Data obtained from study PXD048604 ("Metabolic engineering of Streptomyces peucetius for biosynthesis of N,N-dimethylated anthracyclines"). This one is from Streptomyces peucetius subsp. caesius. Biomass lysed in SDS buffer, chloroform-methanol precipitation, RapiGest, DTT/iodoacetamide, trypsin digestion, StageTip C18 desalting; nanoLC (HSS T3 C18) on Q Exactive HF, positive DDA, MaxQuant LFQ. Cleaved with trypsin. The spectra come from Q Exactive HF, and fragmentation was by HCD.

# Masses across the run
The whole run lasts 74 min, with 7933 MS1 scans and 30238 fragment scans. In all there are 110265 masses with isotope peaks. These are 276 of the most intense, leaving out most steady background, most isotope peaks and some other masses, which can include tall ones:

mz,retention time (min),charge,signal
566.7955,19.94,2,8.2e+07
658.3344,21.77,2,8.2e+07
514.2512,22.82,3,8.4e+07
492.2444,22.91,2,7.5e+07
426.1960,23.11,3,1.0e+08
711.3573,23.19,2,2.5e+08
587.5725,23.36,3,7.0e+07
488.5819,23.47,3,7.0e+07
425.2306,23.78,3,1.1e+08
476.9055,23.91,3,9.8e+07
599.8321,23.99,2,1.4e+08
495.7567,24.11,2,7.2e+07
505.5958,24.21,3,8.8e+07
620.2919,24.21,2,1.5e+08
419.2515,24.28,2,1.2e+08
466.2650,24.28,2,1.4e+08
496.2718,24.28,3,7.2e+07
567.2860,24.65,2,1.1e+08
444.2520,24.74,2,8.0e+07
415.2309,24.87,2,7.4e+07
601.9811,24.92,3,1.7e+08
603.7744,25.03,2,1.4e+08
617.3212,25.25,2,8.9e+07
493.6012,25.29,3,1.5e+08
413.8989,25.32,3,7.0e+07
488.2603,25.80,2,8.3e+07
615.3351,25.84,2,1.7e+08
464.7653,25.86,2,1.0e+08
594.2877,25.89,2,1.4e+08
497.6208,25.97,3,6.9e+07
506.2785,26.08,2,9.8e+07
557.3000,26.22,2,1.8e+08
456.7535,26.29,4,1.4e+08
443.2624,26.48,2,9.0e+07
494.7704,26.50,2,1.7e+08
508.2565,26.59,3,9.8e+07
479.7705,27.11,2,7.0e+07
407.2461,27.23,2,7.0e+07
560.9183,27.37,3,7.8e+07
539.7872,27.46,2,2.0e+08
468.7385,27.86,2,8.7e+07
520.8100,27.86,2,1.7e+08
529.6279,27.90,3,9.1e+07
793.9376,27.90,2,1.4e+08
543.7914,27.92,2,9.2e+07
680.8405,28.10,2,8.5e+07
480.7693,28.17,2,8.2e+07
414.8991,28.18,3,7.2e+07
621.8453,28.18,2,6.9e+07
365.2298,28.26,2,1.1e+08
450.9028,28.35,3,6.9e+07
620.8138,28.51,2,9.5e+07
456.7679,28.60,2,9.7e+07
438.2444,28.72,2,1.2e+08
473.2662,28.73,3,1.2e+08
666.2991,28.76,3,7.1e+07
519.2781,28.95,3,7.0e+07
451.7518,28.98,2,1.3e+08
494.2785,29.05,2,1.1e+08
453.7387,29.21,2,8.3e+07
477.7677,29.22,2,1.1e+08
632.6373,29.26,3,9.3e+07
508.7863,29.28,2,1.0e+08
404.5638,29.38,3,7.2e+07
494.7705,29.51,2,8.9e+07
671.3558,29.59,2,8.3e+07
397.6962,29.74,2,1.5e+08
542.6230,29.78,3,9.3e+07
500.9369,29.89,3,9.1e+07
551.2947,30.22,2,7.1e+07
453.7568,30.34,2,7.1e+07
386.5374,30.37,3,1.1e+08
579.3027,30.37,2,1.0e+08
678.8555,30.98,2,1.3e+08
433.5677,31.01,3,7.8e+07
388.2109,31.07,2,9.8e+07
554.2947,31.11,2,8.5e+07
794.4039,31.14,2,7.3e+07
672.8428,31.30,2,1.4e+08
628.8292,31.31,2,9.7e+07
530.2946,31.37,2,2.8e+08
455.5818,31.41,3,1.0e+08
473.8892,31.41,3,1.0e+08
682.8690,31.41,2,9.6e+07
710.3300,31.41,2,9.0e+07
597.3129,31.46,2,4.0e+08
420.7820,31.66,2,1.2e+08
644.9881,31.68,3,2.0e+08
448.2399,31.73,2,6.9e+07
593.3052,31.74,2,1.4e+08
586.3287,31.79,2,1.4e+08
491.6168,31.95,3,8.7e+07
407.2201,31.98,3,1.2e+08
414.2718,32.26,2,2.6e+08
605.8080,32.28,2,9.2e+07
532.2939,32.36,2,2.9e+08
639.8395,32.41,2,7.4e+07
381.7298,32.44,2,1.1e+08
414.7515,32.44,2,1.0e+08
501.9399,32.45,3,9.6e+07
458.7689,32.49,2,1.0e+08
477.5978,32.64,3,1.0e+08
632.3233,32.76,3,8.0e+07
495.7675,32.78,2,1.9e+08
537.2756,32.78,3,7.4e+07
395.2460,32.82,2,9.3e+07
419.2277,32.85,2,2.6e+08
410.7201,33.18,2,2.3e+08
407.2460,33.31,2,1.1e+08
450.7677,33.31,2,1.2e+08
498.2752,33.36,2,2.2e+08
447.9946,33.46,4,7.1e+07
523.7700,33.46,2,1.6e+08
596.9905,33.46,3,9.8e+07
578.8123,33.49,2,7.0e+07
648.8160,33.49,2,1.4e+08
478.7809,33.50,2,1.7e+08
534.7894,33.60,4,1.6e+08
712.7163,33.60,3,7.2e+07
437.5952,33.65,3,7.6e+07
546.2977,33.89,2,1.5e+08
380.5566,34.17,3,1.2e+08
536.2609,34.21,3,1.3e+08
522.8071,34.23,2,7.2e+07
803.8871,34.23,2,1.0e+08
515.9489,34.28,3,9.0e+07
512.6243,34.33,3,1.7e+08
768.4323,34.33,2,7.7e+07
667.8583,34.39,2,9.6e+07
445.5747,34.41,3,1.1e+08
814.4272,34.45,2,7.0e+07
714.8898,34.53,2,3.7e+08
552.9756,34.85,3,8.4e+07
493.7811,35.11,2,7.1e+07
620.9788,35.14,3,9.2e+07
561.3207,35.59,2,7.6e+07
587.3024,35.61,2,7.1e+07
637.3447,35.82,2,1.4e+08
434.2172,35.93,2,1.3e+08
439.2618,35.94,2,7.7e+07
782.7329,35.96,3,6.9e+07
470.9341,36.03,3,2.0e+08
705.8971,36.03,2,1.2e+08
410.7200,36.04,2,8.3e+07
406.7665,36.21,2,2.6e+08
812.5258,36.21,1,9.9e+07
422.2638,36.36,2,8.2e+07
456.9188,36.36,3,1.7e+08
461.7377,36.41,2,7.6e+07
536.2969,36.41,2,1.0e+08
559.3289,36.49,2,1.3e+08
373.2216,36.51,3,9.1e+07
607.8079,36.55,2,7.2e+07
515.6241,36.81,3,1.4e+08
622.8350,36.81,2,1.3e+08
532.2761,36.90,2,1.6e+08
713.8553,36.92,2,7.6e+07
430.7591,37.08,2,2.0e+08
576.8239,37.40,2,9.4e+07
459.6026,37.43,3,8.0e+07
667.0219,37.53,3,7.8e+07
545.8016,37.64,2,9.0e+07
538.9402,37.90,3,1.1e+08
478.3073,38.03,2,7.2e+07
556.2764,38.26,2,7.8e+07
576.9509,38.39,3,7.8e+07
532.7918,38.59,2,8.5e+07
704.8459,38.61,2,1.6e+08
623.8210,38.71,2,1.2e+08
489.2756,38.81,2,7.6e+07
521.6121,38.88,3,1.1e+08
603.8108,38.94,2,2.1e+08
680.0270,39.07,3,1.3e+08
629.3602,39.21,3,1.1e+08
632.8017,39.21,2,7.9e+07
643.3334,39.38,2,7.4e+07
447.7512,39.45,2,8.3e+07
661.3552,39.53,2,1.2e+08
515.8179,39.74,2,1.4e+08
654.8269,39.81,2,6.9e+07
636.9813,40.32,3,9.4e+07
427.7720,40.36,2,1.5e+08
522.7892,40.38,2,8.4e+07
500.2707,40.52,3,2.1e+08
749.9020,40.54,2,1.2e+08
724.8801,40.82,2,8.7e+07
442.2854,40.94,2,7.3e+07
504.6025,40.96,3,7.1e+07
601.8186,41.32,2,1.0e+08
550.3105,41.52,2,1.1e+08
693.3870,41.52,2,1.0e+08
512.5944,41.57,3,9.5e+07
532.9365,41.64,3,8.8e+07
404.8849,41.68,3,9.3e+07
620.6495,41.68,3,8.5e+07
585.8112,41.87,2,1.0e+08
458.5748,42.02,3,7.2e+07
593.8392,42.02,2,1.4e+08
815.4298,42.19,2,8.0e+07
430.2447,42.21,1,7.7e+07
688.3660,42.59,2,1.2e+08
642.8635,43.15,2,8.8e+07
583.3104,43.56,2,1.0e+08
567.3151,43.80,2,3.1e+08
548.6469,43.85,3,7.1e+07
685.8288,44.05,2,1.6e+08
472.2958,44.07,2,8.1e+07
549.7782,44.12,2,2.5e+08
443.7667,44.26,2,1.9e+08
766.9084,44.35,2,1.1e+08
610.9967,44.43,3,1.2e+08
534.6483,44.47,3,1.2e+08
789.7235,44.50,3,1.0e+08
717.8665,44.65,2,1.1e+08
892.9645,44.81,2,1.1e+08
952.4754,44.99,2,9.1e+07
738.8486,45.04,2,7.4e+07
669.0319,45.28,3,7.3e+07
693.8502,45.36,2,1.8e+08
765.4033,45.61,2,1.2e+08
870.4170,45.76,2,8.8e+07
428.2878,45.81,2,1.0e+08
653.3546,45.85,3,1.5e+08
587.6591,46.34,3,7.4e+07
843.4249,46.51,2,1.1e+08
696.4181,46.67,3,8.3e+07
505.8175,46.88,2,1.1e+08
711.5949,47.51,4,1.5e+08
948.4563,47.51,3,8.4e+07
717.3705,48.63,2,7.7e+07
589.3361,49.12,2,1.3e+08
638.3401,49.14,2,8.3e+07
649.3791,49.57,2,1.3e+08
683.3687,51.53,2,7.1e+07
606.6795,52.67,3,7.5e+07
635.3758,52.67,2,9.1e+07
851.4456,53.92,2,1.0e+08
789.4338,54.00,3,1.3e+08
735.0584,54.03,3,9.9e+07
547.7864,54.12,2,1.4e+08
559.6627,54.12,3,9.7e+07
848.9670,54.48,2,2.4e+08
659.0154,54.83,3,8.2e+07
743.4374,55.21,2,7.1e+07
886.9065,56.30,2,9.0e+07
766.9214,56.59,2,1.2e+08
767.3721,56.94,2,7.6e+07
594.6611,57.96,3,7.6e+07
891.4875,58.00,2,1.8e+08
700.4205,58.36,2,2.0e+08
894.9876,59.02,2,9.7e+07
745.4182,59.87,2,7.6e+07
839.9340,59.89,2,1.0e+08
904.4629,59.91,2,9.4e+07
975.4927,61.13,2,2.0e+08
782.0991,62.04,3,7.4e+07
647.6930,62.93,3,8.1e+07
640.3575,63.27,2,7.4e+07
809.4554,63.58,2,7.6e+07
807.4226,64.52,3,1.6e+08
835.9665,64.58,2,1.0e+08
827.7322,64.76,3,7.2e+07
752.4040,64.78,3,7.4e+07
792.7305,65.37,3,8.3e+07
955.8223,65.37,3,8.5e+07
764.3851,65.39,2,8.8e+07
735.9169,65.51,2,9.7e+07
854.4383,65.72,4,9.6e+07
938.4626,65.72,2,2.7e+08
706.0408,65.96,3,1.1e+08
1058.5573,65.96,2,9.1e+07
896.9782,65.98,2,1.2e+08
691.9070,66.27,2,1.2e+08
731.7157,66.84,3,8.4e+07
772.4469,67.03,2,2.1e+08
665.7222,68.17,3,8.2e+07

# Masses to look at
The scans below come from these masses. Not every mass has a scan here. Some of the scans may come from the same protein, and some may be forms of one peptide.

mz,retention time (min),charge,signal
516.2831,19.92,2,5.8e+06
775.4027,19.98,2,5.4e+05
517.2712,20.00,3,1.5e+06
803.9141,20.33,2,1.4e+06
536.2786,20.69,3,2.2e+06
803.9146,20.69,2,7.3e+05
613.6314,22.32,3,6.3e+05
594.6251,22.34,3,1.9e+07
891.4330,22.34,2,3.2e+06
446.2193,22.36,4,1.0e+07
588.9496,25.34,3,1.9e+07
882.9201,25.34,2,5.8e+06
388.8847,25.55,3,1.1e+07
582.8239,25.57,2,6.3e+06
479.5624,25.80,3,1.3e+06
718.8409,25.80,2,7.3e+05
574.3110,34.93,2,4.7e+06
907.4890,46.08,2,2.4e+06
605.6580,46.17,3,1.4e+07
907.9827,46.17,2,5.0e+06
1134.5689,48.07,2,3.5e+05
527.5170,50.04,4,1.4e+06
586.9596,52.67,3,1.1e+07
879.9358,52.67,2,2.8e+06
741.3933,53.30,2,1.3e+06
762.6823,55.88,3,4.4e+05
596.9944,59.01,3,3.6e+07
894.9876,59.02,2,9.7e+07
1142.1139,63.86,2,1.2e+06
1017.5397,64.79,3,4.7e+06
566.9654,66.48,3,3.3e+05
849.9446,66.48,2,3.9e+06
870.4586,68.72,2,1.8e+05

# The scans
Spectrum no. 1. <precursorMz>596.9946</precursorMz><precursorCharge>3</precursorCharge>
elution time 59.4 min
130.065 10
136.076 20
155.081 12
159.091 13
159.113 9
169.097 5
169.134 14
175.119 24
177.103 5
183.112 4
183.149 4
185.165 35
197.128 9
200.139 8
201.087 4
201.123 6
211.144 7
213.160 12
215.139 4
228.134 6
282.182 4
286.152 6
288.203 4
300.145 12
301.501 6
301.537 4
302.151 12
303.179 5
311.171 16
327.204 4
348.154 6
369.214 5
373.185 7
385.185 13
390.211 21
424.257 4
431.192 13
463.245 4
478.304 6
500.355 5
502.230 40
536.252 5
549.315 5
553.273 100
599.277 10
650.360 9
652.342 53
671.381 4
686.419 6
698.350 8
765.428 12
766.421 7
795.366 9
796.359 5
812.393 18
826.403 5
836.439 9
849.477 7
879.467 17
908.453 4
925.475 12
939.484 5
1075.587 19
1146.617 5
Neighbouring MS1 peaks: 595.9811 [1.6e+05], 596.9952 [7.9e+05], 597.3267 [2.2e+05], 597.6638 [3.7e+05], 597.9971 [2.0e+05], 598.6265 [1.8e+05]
Possible sequences:
#1 LVPGFEAPVNLVYSQR - high, 99%
Labelled peaks: 136.08: Y immonium | 155.08: int PG | 169.10: int AP | 169.13: int VP-CO | 175.12: y1 | 185.17: a2 | 197.13: int VP | 200.14: int NL-CO | 201.09: int EA | 213.16: b2 | 228.13: int NL | 286.15: y2-NH3 | 302.15: int PGF | 303.18: y2 | 311.17: int PVN | 327.20: int VNL | 348.15: int FEA | 373.19: y3-NH3 | 390.21: y3 | 424.26: int PVNL | 431.19: int PGFE | 502.23: int PGFEA | 536.25: y4-NH3 | 553.27: y4 | 652.34: y5 | 765.43: y6 | 879.47: y7 | 1075.59: y9 | 1146.62: y10

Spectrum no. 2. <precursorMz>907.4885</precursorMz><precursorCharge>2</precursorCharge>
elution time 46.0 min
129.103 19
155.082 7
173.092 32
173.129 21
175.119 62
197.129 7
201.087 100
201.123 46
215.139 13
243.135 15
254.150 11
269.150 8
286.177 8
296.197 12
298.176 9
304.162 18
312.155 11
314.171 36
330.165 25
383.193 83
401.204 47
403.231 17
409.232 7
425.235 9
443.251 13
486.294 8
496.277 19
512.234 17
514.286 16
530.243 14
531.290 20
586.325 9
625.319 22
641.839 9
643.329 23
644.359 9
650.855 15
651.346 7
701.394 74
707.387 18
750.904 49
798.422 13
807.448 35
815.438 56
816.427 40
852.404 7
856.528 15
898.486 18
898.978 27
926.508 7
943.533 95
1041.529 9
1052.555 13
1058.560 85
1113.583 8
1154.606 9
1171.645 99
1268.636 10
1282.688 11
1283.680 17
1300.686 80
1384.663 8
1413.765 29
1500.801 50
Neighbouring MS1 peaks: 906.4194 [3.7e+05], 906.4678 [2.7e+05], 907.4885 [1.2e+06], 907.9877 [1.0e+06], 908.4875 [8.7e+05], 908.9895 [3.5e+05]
Possible sequences:
#1 AEISLELDKNGLQVER - high, 99%
Labelled peaks: 173.09: a2 | 173.13: int IS-CO | 175.12: y1 | 201.09: b2 | 201.12: int IS | 215.14: int EI-CO | 243.14: int EI | 286.18: a3 | 304.16: y2 | 312.16: int EIS-H2O | 314.17: b3 | 330.17: int EIS | 383.19: b4-H2O | 401.20: b4 | 403.23: y3 | 443.25: int EISL | 486.29: a5 | 496.28: b5-H2O | 514.29: b5 | 531.29: y4 | 586.33: y10^2+ | 625.32: b6-H2O | 641.84: y11-H2O^2+ | 643.33: b6 | 701.39: y6 | 707.39: y12^2+ | 750.90: y13^2+ | 807.45: y14^2+ | 815.44: y7 | 898.49: p-H2O^2+ | 898.98: p-NH3^2+ | 926.51: y8-NH3 | 943.53: y8 | 1041.53: y9-NH3 | 1058.56: y9 | 1113.58: b10 | 1171.65: y10 | 1283.68: b12 | 1300.69: y11 | 1413.77: y12 | 1500.80: y13

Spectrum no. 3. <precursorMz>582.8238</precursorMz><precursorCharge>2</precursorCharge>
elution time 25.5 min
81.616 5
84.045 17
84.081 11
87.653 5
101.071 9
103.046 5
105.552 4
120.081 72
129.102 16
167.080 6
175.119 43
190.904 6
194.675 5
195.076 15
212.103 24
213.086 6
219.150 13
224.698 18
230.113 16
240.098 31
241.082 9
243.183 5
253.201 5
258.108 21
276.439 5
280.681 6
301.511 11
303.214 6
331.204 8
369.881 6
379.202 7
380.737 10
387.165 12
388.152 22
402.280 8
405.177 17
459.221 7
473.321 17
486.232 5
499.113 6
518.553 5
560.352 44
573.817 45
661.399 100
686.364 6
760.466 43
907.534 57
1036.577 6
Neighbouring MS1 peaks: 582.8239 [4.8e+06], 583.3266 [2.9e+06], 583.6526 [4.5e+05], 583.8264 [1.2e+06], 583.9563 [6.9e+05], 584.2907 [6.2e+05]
Possible sequences:
#1 QEFVTSAVKR - high, 99%
Labelled peaks: 84.05: E-H2O immonium | 84.08: K-NH3 immonium | 101.07: a1 | 120.08: F immonium | 175.12: y1 | 230.11: a2 | 240.10: b2-H2O | 241.08: b2-NH3 | 258.11: b2 | 280.68: y5^2+ | 303.21: y2 | 331.20: y6^2+ | 380.74: y7^2+ | 387.17: b3-H2O | 388.15: b3-NH3 | 402.28: y3 | 405.18: b3 | 473.32: y4 | 486.23: b4-H2O | 560.35: y5 | 573.82: p-H2O^2+ | 661.40: y6 | 760.47: y7 | 907.53: y8 | 1036.58: y9

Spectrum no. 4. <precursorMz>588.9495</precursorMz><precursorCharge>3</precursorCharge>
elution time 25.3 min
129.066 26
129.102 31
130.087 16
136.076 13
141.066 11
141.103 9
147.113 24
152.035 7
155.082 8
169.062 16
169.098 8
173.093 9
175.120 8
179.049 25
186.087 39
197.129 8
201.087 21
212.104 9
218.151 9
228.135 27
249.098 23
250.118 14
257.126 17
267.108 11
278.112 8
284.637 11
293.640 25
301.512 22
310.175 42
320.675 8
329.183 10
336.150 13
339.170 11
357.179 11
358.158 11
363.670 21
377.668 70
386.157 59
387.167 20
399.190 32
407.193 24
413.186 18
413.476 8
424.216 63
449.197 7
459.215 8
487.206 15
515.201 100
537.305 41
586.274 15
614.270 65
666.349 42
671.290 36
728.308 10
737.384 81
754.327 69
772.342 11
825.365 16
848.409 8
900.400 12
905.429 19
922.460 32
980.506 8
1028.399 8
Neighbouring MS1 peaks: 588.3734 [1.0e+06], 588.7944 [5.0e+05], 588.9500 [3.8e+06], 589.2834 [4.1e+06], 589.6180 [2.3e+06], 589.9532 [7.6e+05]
Possible sequences:
#1 (-17.03)-QHHEVGTAGQAEINYK - high, 99%
Labelled peaks: 129.07: int AG | 129.10: y1-H2O | 130.09: y1-NH3 | 136.08: Y immonium | 147.11: y1 | 155.08: int TA-H2O | 173.09: int TA | 186.09: int GQ | 201.09: int AE | 228.14: int IN | 249.10: b2 | 250.12: int NY-CO | 257.13: int AGQ | 267.11: int HE | 278.11: int NY | 310.18: y2 | 329.18: int VGTA | 336.15: b6^2+ | 339.17: int EIN-H2O | 357.18: int EIN | 358.16: a3 | 377.67: b7-H2O^2+ | 386.16: b3 | 407.19: y3-NH3 | 413.19: b8-H2O^2+ | 424.22: y3 | 487.21: a4 | 515.20: b4 | 537.31: y4 | 586.27: a5 | 614.27: b5 | 666.35: y5 | 671.29: b6 | 737.38: y6 | 754.33: b7-H2O | 772.34: b7 | 825.37: b8-H2O | 848.41: y7-NH3 | 900.40: b9 | 905.43: y8-NH3 | 922.46: y8

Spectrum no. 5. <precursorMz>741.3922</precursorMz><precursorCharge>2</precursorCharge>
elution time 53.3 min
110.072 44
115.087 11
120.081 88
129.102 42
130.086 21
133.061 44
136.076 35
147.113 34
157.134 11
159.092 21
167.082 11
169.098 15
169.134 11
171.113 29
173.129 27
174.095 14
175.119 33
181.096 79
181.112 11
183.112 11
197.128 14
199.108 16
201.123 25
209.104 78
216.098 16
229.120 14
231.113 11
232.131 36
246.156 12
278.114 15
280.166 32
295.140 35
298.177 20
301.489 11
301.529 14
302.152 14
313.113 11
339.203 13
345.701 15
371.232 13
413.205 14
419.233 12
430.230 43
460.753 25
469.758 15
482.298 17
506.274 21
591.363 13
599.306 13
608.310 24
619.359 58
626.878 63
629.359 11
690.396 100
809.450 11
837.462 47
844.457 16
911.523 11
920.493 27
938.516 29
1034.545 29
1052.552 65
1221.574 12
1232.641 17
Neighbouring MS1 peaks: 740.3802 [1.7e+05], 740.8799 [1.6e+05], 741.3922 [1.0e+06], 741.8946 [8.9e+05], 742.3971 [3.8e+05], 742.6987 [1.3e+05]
Possible sequences:
#1 HAPSLLAFTNPTVN - high, 99%
Labelled peaks: 110.07: H immonium | 120.08: F immonium | 133.06: y1 | 169.10: int AP | 171.11: int PT-CO | 173.13: int SL-CO | 181.10: int PT-H2O | 183.11: int SL-H2O | 199.11: int PT | 201.12: int SL | 209.10: b2 | 216.10: int TN | 232.13: y2 | 280.17: int PSL-H2O | 298.18: int PSL | 345.70: b7^2+ | 413.21: y4-NH3 | 419.23: b8^2+ | 430.23: y4 | 460.75: b9-H2O^2+ | 469.76: b9^2+ | 482.30: int PSLLA | 506.27: b5 | 591.36: a6 | 619.36: b6 | 690.40: b7 | 837.46: b8 | 920.49: b9-H2O | 938.52: b9 | 1034.55: b10-H2O | 1052.55: b10 | 1232.64: b12-H2O

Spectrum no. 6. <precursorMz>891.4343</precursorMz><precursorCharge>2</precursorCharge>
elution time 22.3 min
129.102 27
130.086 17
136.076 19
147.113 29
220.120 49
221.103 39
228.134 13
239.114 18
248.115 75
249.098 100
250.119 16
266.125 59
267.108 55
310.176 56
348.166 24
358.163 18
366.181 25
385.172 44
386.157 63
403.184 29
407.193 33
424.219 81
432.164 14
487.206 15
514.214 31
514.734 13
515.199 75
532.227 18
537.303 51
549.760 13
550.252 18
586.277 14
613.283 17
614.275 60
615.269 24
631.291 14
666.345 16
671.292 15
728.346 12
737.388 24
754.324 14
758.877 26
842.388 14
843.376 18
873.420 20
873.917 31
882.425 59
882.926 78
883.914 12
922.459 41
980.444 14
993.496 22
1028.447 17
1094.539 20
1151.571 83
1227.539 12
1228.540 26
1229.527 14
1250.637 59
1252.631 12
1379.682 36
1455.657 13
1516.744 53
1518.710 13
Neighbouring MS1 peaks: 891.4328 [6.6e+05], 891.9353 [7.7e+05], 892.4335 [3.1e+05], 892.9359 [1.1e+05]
Against scan 4, this peptide measures about 17.03 Da heavier. The peaks in common include scan 4's y1, y2, y3, y4, y5, y6 and y8. Moved by the same mass: that scan's b2 to 266.13, b3 to 403.18, b4 to 532.23, b5 to 631.29.
Possible sequences:
#1 QHHEVGTAGQAEINYK - high, 99%
Labelled peaks: 129.10: y1-H2O | 130.09: y1-NH3 | 136.08: Y immonium | 147.11: y1 | 228.13: int IN | 239.11: int HE-CO | 248.12: b2-H2O | 249.10: b2-NH3 | 266.13: b2 | 267.11: int HE | 310.18: y2 | 385.17: b3-H2O | 386.16: b3-NH3 | 403.18: b3 | 407.19: y3-NH3 | 424.22: y3 | 514.21: b4-H2O | 514.73: b10-NH3^2+ | 515.20: b4-NH3 | 532.23: b4 | 537.30: y4 | 549.76: b11-H2O^2+ | 550.25: b11-NH3^2+ | 613.28: b5-H2O | 614.28: b5-NH3 | 631.29: b5 | 666.35: y5 | 671.29: b6-NH3 | 737.39: y6 | 758.88: y14^2+ | 842.39: b8-H2O | 843.38: b8-NH3 | 882.43: p-H2O^2+ | 882.93: p-NH3^2+ | 922.46: y8 | 993.50: y9 | 1028.45: b10-NH3 | 1094.54: y10 | 1151.57: y11 | 1227.54: b12-H2O | 1228.54: b12-NH3 | 1250.64: y12 | 1379.68: y13 | 1455.66: b14-NH3 | 1516.74: y14

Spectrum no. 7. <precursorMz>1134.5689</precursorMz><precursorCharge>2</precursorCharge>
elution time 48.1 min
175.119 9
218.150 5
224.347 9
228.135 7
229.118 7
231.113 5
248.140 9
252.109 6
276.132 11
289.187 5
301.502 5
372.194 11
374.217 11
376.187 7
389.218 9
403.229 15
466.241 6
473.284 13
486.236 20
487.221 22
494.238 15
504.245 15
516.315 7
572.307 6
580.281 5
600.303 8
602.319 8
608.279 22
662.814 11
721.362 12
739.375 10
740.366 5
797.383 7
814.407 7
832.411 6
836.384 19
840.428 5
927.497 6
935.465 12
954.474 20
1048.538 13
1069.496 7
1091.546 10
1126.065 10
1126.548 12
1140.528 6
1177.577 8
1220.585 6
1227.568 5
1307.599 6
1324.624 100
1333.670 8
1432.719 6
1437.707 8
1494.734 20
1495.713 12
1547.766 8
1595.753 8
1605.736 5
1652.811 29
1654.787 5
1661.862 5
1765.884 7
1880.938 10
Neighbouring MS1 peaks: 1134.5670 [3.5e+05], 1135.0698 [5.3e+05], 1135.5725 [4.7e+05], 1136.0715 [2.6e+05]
Possible sequences: unidentified

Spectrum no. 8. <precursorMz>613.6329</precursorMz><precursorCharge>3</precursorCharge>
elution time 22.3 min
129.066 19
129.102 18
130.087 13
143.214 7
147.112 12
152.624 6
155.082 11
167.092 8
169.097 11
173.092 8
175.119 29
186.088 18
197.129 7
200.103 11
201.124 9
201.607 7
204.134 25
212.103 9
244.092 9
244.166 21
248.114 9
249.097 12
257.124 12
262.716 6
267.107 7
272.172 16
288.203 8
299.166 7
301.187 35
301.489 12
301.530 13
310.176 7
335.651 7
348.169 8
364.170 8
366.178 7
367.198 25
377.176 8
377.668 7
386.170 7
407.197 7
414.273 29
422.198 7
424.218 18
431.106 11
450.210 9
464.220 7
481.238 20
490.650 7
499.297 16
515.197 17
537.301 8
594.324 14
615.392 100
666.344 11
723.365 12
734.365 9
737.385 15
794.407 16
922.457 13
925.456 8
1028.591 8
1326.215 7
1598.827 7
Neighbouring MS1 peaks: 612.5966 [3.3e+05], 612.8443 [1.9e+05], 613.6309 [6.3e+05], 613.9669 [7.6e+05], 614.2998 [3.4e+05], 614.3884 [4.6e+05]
Possible sequences:
#1 QHH(+57.02)EVGTAGQAEINYK - very low, 20%
#2 QHHE(+57.02)VGTAGQAEINYK - very low, 5%
#3 QHHEVGTAGQAE(+57.02)INYK - very low, 5%
These differ only in where the modification sits.
Labelled peaks (first sequence): 129.10: y1-H2O | 130.09: y1-NH3 | 147.11: y1 | 248.11: b2-H2O | 249.10: b2-NH3 | 310.18: y2 | 364.17: b6-H2O^2+ | 424.22: y3 | 450.21: b8-H2O^2+ | 537.30: y4 | 666.34: y5 | 737.39: y6 | 922.46: y8

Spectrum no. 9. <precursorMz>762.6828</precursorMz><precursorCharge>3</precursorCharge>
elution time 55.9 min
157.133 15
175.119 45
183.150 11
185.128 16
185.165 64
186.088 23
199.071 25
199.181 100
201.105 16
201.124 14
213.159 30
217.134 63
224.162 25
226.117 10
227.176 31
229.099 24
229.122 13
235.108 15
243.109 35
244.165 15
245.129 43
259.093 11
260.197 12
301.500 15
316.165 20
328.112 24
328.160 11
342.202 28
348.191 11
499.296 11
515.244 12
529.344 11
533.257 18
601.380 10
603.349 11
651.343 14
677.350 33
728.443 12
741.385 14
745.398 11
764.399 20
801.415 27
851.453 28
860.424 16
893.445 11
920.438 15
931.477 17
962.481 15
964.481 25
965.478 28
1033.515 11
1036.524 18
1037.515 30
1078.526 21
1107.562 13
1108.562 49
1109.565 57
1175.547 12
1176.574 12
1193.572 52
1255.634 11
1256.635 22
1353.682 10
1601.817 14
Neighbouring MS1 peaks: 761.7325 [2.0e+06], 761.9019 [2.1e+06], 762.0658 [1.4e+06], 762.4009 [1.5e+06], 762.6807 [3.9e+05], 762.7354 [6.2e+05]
Possible sequences: not identified

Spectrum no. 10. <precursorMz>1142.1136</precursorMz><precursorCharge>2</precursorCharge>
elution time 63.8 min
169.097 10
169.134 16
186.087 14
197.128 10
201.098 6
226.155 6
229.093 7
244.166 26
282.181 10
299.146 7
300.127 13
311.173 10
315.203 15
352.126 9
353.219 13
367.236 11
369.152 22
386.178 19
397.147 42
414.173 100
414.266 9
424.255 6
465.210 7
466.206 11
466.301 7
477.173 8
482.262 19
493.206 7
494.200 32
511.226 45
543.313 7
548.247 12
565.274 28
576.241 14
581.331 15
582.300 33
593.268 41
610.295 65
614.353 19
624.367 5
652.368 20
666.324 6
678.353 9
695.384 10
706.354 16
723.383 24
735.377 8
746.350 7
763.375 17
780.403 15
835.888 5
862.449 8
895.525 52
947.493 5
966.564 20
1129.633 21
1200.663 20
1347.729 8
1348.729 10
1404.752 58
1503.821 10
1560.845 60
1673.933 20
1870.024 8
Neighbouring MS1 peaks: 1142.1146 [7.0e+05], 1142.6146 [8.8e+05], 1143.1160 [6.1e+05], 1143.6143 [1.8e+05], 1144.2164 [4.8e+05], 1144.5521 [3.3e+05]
Possible sequences: unassigned

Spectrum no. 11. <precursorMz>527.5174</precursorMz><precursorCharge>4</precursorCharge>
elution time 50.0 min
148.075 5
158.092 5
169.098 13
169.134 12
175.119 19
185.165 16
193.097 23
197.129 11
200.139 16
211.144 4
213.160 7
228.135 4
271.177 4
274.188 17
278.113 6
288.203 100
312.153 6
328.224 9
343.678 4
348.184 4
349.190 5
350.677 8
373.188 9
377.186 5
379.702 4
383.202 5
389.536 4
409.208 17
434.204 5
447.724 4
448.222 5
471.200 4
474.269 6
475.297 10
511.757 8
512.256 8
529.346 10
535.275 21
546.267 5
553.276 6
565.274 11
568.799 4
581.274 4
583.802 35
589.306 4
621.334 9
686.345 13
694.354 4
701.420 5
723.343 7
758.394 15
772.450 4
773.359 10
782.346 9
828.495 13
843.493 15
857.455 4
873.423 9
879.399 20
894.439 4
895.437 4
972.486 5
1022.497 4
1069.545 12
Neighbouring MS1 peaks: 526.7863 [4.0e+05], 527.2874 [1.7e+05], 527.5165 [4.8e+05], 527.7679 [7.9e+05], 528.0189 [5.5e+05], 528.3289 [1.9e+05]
Possible sequences:
#1 (+57.02)-YKGGYFPAPPVDHFADLR - low, 60%
#2 YK(+57.02)GGYFPAPPVDHFADLR - very low, 10%
These differ only in where the modification sits.
Labelled peaks (first sequence): 158.09: y1-NH3 | 169.10: int PA | 169.13: int PV-CO | 175.12: y1 | 193.10: a1 | 197.13: int PV | 271.18: y2-NH3 | 278.11: int GGY | 288.20: y2 | 312.15: int PVD | 349.19: b2 | 379.70: y6^2+ | 389.54: y10^3+ | 409.21: int PPVD | 471.20: int DHFA | 474.27: y4 | 535.28: y9^2+ | 546.27: int PPVDH | 583.80: y10^2+ | 621.33: y5 | 758.39: y6 | 773.36: b6 | 873.42: y7 | 972.49: y8 | 1069.55: y9

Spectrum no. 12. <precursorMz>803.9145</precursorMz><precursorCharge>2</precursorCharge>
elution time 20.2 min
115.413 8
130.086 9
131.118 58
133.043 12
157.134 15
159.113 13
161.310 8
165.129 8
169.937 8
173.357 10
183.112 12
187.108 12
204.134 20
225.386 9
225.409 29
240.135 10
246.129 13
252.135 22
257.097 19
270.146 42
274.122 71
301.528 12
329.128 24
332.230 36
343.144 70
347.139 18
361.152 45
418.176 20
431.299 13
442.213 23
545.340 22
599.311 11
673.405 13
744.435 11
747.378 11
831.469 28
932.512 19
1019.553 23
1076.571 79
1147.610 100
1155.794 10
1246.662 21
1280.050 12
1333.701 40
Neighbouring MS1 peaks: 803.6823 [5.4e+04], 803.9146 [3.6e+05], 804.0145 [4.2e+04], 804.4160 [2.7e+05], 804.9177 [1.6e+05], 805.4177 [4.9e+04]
Possible sequences:
#1 LC(+57.02)SVAGSTSAQNVKK(+57.02) - medium, 65%
#2 LC(+57.02)SVAGSTSAQNVK(+57.02)K - very low, 5%
These differ only in where the modification sits.
Labelled peaks (first sequence): 133.04: C(cam) immonium | 187.11: y1-NH3 | 204.13: y1 | 246.13: a2 | 274.12: b2 | 329.13: int C(+57.02)SV-H2O | 332.23: y2 | 343.14: b3-H2O | 347.14: int C(+57.02)SV | 361.15: b3 | 418.18: int C(+57.02)SVA | 431.30: y3 | 442.21: b4-H2O | 545.34: y4 | 673.41: y5 | 744.44: y6 | 747.38: y14^2+ | 831.47: y7 | 932.51: y8 | 1019.55: y9 | 1076.57: y10 | 1147.61: y11 | 1246.66: y12 | 1333.70: y13

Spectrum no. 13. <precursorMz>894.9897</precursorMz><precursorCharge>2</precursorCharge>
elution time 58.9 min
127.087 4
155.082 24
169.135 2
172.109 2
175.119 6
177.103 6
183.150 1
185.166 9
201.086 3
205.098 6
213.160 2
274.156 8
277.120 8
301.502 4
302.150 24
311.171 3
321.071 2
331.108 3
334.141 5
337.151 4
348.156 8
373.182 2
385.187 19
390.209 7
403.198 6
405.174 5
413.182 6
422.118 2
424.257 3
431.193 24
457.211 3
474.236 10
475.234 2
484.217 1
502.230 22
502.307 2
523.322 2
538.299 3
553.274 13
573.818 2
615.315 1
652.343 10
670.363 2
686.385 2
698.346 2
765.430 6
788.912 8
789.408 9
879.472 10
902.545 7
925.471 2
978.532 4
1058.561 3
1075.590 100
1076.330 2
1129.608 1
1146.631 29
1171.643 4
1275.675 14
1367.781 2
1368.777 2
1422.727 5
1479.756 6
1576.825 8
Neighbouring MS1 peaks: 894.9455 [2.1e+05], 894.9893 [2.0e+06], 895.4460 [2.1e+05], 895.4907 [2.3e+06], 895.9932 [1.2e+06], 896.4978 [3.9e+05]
Same neutral mass as scan 1, in a different charge state. Recurring here: that scan's y1, y3, y4, y5, y6, y7, y9 and y10.
Possible sequences:
#1 LVPGFEAPVNLVYSQR - high, 99%
Labelled peaks: 127.09: int PG-CO | 155.08: int PG | 175.12: y1 | 177.10: int GF-CO | 185.17: a2 | 201.09: int EA | 205.10: int GF | 213.16: b2 | 277.12: int FE | 302.15: int PGF | 311.17: int PVN | 334.14: int GFE | 348.16: int FEA | 373.18: y3-NH3 | 390.21: y3 | 424.26: int PVNL | 431.19: int PGFE | 502.23: int PGFEA | 523.32: int PVNLV | 538.30: y9^2+ | 553.27: y4 | 573.82: y10^2+ | 652.34: y5 | 686.39: int PVNLVY | 765.43: y6 | 788.91: y14^2+ | 789.41: y14^2+ M+1 | 879.47: y7 | 978.53: y8 | 1058.56: y9-NH3 | 1075.59: y9 | 1129.61: y10-NH3 | 1146.63: y10 | 1275.68: y11 | 1422.73: y12 | 1479.76: y13 | 1576.83: y14

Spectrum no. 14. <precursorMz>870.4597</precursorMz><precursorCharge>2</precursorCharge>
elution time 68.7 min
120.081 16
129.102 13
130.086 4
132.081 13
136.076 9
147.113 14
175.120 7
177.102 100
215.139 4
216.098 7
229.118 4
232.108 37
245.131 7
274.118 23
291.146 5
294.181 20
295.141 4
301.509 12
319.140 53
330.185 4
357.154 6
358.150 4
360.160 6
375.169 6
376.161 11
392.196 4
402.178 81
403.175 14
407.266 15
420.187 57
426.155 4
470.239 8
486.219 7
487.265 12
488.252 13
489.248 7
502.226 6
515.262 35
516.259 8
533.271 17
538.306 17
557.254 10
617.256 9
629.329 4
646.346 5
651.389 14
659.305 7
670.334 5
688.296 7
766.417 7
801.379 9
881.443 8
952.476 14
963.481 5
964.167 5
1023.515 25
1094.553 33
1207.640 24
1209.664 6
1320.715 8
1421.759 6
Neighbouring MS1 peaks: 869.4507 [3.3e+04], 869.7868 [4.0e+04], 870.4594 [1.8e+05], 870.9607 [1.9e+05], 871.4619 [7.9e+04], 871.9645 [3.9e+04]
Possible sequences:
#1 (+57.02)-FNTLLAAADDLMLFK - medium, 75%
Labelled peaks: 120.08: F immonium | 129.10: y1-H2O | 130.09: y1-NH3 | 147.11: y1 | 177.10: a1 | 215.14: int TL | 216.10: int NT | 229.12: int DL | 245.13: int LM | 291.15: a2 | 294.18: y2 | 319.14: b2 | 360.16: int DLM | 392.20: a3 | 402.18: b3-H2O | 407.27: y3 | 420.19: b3 | 515.26: b4-H2O | 533.27: b4 | 538.31: y4 | 629.33: b5-NH3 | 651.39: y5 | 766.42: y6 | 881.44: y7 | 952.48: y8 | 1023.52: y9 | 1094.55: y10 | 1207.64: y11 | 1320.72: y12 | 1421.76: y13

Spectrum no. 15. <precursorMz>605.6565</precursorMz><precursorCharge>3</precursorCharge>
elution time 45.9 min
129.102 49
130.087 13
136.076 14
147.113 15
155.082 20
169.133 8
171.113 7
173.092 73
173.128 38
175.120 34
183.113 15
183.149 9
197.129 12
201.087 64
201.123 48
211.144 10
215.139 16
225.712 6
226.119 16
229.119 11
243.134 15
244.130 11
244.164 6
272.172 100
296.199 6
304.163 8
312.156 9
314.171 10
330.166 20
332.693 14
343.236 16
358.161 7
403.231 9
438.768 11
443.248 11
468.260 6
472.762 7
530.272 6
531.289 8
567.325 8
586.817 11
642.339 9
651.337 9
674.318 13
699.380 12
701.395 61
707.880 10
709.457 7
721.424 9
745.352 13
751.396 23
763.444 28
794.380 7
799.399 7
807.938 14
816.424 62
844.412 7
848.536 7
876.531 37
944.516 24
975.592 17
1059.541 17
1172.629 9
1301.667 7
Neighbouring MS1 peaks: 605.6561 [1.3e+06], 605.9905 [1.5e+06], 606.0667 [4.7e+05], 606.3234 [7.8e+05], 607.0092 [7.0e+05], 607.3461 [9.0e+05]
Relative to scan 2, the neutral mass is about 0.99 Da heavier. Shared peaks include scan 2's b2, b3, y1, y2, y3, y4 and y6. Moved by the same mass, divided by the ion's charge: scan 2's y7 to 816.42, y8 to 944.52, y9 to 1059.54, y10 to 1172.63, y10^2+ to 586.82.
Possible sequences:
#1 AEISLELDKN(+0.98)GLQVER - high, 99%
Labelled peaks: 171.11: int GL | 173.09: a2 | 173.13: int IS-CO | 175.12: y1 | 183.11: int IS-H2O | 201.09: b2 | 201.12: int IS | 215.14: int EI-CO | 229.12: int LD | 243.13: int EI | 244.13: int DK | 304.16: y2 | 312.16: int EIS-H2O | 314.17: b3 | 330.17: int EIS | 358.16: int ELD | 403.23: y3 | 443.25: int EISL | 472.76: y8^2+ | 530.27: y9^2+ | 531.29: y4 | 586.82: y10^2+ | 642.34: y11-H2O^2+ | 651.34: y11^2+ | 701.40: y6 | 707.88: y12^2+ | 751.40: y13^2+ | 799.40: y7-NH3 | 807.94: y14^2+ | 816.42: y7 | 944.52: y8 | 1059.54: y9 | 1172.63: y10 | 1301.67: y11

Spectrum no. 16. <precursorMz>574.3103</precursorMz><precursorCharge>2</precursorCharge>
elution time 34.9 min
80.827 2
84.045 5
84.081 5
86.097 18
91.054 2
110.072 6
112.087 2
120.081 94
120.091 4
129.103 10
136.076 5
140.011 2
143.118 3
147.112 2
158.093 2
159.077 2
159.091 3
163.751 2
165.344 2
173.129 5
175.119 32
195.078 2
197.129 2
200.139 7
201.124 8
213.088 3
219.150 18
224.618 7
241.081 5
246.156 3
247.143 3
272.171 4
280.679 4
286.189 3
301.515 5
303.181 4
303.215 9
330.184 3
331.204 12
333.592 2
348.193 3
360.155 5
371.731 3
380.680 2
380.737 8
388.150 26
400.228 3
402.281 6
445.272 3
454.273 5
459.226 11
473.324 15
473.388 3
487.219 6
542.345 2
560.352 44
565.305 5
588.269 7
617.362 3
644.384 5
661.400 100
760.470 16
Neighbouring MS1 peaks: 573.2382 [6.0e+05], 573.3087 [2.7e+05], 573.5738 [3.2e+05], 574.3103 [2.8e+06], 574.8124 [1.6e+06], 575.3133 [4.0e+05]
Against scan 3, this peptide measures about 17.03 Da lighter. The peaks in common include scan 3's y3, y4, y5, y5^2+, y6, y6^2+, y7 and y7^2+. Shifted by that mass: that scan's b2 to 241.08, b3 to 388.15.
Possible sequences:
#1 (-17.03)-QEFVTSAVKR - high, 99%
Labelled peaks: 84.05: a1 | 84.08: K-NH3 immonium | 112.09: R-NH3 immonium | 120.08: F immonium | 158.09: y1-NH3 | 159.08: int SA | 173.13: int VT-CO | 175.12: y1 | 201.12: int VT | 213.09: a2 | 219.15: int FV-CO | 241.08: b2 | 247.14: int FV | 280.68: y5^2+ | 286.19: y2-NH3 | 303.22: y2 | 330.18: int FVT-H2O | 331.20: y6^2+ | 348.19: int FVT | 360.16: a3 | 371.73: y7-H2O^2+ | 380.74: y7^2+ | 388.15: b3 | 402.28: y3 | 445.27: y8-H2O^2+ | 454.27: y8^2+ | 459.23: a4 | 473.32: y4 | 487.22: b4 | 542.35: y5-H2O | 560.35: y5 | 565.31: p-H2O^2+ | 588.27: b5 | 661.40: y6 | 760.47: y7

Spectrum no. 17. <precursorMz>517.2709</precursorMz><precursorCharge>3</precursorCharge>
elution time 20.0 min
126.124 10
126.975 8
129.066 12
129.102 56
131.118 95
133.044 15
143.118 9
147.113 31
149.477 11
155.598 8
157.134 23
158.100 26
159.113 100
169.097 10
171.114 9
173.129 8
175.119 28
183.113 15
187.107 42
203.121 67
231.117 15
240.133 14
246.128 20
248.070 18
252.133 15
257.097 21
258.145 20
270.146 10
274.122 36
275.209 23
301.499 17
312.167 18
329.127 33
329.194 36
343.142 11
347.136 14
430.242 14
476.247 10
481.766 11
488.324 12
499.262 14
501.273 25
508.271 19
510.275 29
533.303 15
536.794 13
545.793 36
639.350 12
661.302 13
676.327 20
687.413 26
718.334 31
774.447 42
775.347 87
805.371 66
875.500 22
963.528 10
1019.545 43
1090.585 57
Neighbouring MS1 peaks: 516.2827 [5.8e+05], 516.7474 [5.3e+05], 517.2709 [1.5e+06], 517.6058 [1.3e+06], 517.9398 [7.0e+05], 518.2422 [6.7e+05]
Possible sequences:
#1 LC(+57.02)SVAGSTSAQNVKK - high, 99%
Labelled peaks: 129.10: y1-H2O | 133.04: C(cam) immonium | 147.11: y1 | 240.13: int SVA-H2O | 246.13: a2 | 258.15: int SVA | 274.12: b2 | 275.21: y2 | 329.13: int C(+57.02)SV-H2O | 343.14: b3-H2O | 347.14: int C(+57.02)SV | 481.77: y9^2+ | 488.32: y4 | 501.27: y10-H2O^2+ | 510.28: y10^2+ | 536.79: y11-H2O^2+ | 545.79: y11^2+ | 687.41: y6 | 774.45: y7 | 875.50: y8 | 1019.55: y10 | 1090.59: y11

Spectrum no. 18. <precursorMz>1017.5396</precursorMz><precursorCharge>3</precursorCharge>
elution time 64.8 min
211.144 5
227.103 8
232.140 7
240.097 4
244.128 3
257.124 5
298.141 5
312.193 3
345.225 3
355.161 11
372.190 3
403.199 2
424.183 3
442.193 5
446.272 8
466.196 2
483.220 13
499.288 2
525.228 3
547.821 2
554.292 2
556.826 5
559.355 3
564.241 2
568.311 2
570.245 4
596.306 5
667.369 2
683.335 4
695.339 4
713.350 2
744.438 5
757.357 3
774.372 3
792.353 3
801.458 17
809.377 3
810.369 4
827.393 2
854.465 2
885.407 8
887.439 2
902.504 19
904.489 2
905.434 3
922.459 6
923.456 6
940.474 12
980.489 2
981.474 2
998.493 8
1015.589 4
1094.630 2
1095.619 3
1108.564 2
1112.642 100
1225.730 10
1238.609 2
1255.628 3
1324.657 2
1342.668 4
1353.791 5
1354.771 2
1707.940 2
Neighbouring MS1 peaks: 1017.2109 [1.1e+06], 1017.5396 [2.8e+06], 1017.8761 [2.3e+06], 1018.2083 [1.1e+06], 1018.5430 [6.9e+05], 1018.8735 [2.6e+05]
Possible sequences:
#1 SGPEATGLNLPAFSPEQQLPLTGGQITIGR isolated at M+1 - high, 99%
Labelled peaks: 211.14: int LP | 227.10: int PE | 232.14: y2 | 257.12: int QQ | 298.14: int PEA | 312.19: int PLT | 345.23: y3 | 355.16: int PEQ | 403.20: int PAFS | 424.18: b5-H2O | 442.19: b5 | 446.27: y4 | 483.22: int PEQQ | 499.29: y10-H2O^2+ | 525.23: b6-H2O | 547.82: y11-H2O^2+ | 554.29: int PLTGGQ | 556.83: y11^2+ | 559.36: y5 | 596.31: int PEQQL | 695.34: b8-H2O | 713.35: b8 | 744.44: y7 | 801.46: y8 | 809.38: b9-H2O | 810.37: b9-NH3 | 827.39: b9 | 854.47: y16^2+ | 902.50: y9 | 922.46: b10-H2O | 923.46: b10-NH3 | 940.47: b10 | 1015.59: y10 | 1094.63: y11-H2O | 1095.62: y11-NH3 | 1108.56: b12 | 1112.64: y11 | 1225.73: y12 | 1238.61: b13-NH3 | 1255.63: b13 | 1324.66: b14-H2O | 1342.67: b14 | 1353.79: y13 | 1707.94: y16

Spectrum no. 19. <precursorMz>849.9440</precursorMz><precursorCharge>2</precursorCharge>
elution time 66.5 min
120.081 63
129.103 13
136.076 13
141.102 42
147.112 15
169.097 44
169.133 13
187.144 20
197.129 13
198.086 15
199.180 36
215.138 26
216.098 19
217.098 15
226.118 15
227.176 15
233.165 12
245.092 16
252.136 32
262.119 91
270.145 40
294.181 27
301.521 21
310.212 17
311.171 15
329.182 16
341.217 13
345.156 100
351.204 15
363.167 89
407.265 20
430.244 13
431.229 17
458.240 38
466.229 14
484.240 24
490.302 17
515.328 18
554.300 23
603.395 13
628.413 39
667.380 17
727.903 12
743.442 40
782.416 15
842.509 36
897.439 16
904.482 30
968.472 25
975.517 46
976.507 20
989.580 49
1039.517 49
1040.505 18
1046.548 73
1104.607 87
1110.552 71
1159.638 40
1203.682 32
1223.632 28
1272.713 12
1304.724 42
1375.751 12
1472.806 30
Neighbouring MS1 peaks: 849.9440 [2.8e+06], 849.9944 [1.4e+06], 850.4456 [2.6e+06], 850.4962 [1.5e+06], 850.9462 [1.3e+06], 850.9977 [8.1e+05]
Possible sequences:
#1 FNTLLAAADDLM(+15.99)LFK - high, 99%
Labelled peaks: 120.08: F immonium | 129.10: y1-H2O | 147.11: y1 | 245.09: b2-NH3 | 262.12: b2 | 294.18: y2 | 311.17: int NTL-H2O | 329.18: int NTL | 345.16: b3-H2O | 363.17: b3 | 407.27: y3 | 458.24: b4-H2O | 490.30: y4-CH4SO | 554.30: y4 | 667.38: y5 | 782.42: y6 | 897.44: y7 | 904.48: y8-CH4SO | 968.47: y8 | 975.52: y9-CH4SO | 1039.52: y9 | 1046.55: y10-CH4SO | 1110.55: y10 | 1159.64: y11-CH4SO | 1223.63: y11 | 1272.71: y12-CH4SO

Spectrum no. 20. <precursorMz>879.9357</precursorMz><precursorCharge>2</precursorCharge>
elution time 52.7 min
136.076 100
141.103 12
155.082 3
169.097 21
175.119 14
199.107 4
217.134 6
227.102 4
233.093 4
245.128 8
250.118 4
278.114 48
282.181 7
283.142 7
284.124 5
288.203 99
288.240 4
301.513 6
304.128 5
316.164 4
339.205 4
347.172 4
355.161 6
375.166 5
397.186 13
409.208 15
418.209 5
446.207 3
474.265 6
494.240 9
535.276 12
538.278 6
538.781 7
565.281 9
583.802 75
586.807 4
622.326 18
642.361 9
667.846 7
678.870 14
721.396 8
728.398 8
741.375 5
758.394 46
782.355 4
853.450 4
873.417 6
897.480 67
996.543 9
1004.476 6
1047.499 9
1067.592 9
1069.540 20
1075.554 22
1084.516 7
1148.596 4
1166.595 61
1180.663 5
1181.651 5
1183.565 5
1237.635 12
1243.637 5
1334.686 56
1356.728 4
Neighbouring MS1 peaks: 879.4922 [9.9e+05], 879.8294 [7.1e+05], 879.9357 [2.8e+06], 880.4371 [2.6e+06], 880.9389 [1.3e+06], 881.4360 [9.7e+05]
Possible sequences:
#1 GGYFPAPPVDHFADLR - high, 99%
Labelled peaks: 136.08: Y immonium | 141.10: int PA-CO | 169.10: int PA | 175.12: y1 | 217.13: int FP-CO | 245.13: int FP | 250.12: a3 | 278.11: b3 | 288.20: y2 | 316.16: int FPA | 409.21: int PPVD | 474.27: y4 | 535.28: y9^2+ | 583.80: y10^2+ | 667.85: y12^2+ | 741.38: y13^2+ | 758.39: y6 | 873.42: y7 | 1069.54: y9 | 1166.60: y10 | 1237.64: y11 | 1334.69: y12

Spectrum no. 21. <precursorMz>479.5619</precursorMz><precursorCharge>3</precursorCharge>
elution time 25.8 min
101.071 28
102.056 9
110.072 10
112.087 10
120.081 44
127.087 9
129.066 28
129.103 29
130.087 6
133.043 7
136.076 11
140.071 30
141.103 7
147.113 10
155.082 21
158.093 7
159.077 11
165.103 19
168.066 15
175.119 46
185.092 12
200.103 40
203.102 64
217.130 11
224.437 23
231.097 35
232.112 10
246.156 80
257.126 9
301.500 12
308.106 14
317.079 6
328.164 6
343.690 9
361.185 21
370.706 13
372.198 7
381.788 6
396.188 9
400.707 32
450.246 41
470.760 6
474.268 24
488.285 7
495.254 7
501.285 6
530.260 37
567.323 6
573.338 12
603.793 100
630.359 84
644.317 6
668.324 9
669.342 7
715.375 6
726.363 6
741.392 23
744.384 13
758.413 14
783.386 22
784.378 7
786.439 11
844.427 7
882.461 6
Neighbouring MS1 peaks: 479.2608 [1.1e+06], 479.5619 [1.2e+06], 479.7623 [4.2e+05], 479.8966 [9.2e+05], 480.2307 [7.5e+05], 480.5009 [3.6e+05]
Possible sequences:
#1 TEFC(+57.02)VGGPGSNRR - high, 99%
Labelled peaks: 102.06: E immonium | 112.09: R-NH3 immonium | 120.08: F immonium | 133.04: C(cam) immonium | 158.09: y1-NH3 | 175.12: y1 | 203.10: a2 | 231.10: b2 | 343.69: y6^2+ | 372.20: y7^2+ | 400.71: y8^2+ | 450.25: y9^2+ | 530.26: y10^2+ | 603.79: y11^2+ | 668.32: y12^2+ | 669.34: y6-NH3 | 726.36: y7-NH3 | 783.39: y8-NH3 | 882.46: y9-NH3

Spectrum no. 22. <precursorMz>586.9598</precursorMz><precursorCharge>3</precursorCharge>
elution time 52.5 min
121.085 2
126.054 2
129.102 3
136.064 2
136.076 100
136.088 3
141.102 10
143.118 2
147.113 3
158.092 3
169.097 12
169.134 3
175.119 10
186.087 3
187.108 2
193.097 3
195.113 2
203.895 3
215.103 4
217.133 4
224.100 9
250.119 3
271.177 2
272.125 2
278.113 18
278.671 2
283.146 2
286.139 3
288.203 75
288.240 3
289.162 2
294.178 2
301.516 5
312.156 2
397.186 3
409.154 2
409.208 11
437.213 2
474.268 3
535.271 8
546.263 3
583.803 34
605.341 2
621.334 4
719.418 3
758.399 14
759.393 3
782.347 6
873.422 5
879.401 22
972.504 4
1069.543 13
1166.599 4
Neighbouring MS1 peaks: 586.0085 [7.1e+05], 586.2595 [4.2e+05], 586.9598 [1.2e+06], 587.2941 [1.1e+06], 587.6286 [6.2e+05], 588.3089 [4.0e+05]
Same neutral mass as scan 20, at another charge and at about the same time. Shared peaks include scan 20's y2, y4, y6, y7, y9, y9^2+, y10 and y10^2+.
Possible sequences:
#1 GGYFPAPPVDHFADLR - high, 99%
Labelled peaks: 136.08: Y immonium | 141.10: int PA-CO | 158.09: y1-NH3 | 169.10: int PA | 175.12: y1 | 187.11: int VD-CO | 195.11: int PP | 215.10: int VD | 250.12: a3 | 271.18: y2-NH3 | 278.11: b3 | 288.20: y2 | 312.16: int PVD | 409.21: int PPVD | 437.21: y7^2+ | 474.27: y4 | 535.27: y9^2+ | 583.80: y10^2+ | 621.33: y5 | 758.40: y6 | 873.42: y7 | 1069.54: y9 | 1166.60: y10

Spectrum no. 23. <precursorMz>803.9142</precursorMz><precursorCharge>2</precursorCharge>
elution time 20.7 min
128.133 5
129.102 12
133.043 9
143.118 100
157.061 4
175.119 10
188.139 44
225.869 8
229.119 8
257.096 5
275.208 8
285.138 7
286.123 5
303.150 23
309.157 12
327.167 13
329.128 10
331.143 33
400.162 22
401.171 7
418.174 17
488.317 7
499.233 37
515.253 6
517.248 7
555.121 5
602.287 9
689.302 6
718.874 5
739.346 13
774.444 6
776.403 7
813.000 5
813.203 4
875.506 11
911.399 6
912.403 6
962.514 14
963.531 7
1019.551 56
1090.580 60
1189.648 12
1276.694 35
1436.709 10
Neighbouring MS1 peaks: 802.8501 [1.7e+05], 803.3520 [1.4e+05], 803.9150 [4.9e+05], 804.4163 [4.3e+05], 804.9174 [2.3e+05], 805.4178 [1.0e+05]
Compared with scan 17, the neutral mass is about 57.02 Da heavier. Shared peaks include that scan's y2, y4, y7, y8, y10 and y11. Shifted by that mass: scan 17's b2 to 331.14.
Possible sequences:
#1 (+57.02)-LC(+57.02)SVAGSTSAQNVKK - fairly high, 85%
Labelled peaks: 129.10: y1-H2O | 133.04: C(cam) immonium | 143.12: a1 | 275.21: y2 | 303.15: a2 | 331.14: b2 | 400.16: b3-H2O | 418.17: b3 | 488.32: y4 | 499.23: b4-H2O | 517.25: b4 | 718.87: y14^2+ | 774.44: y7 | 875.51: y8 | 962.51: y9 | 1019.55: y10 | 1090.58: y11 | 1189.65: y12 | 1276.69: y13 | 1436.71: y14

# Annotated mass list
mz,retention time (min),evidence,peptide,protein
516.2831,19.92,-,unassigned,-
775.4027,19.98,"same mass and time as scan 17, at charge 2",LC(+57.02)SVAGSTSAQNVKK,-
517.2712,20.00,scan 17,LC(+57.02)SVAGSTSAQNVKK,-
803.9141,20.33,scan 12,LC(+57.02)SVAGSTSAQNVKK(+57.02) (uncertain),-
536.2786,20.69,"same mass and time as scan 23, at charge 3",(+57.02)-LC(+57.02)SVAGSTSAQNVKK,-
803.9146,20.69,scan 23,(+57.02)-LC(+57.02)SVAGSTSAQNVKK,-
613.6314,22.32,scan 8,QHH(+57.02)EVGTAGQAEINYK (only a guess),"glnA, if the peptide is right"
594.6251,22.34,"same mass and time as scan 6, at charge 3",QHHEVGTAGQAEINYK,glnA
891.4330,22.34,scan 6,QHHEVGTAGQAEINYK,glnA
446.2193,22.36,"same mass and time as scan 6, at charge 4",QHHEVGTAGQAEINYK,glnA
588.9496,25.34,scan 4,(-17.03)-QHHEVGTAGQAEINYK,glnA
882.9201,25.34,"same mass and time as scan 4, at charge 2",(-17.03)-QHHEVGTAGQAEINYK,glnA
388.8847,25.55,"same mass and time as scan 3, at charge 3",QEFVTSAVKR,-
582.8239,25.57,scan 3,QEFVTSAVKR,-
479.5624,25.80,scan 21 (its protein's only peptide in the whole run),TEFC(+57.02)VGGPGSNRR,Secreted protein (A0ABY6IEI7) (rests on one peptide)
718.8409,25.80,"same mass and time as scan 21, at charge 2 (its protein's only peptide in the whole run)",TEFC(+57.02)VGGPGSNRR,Secreted protein (A0ABY6IEI7) (rests on one peptide)
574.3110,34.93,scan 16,(-17.03)-QEFVTSAVKR,-
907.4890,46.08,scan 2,AEISLELDKNGLQVER,glnA
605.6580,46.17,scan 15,AEISLELDKN(+0.98)GLQVER,glnA
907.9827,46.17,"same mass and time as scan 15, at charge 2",AEISLELDKN(+0.98)GLQVER,glnA
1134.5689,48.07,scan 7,unassigned,-
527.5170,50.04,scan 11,(+57.02)-YKGGYFPAPPVDHFADLR (uncertain),"glnA, if the peptide is right"
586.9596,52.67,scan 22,GGYFPAPPVDHFADLR,glnA
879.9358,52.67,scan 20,GGYFPAPPVDHFADLR,glnA
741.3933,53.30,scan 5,HAPSLLAFTNPTVN,glnA
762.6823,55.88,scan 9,unassigned,-
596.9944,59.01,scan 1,LVPGFEAPVNLVYSQR,glnA
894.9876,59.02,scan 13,LVPGFEAPVNLVYSQR,glnA
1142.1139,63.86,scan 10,unassigned,-
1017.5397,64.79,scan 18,SGPEATGLNLPAFSPEQQLPLTGGQITIGR isolated at M+1,-
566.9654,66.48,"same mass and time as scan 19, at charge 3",FNTLLAAADDLM(+15.99)LFK,glnA
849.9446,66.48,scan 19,FNTLLAAADDLM(+15.99)LFK,glnA
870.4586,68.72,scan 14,(+57.02)-FNTLLAAADDLMLFK (uncertain),"glnA, if the peptide is right"

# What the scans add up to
- Scans 1, 2, 4, 5, 6, 13, 15, 19, 20 and 22: 6 peptides of Glutamine synthetase (glnA, A0ABY6I4A8). These scans cover residues 175-237, 303-316 and 321-336 of its 469 residues. Scans 8, 11 and 14 may belong here too.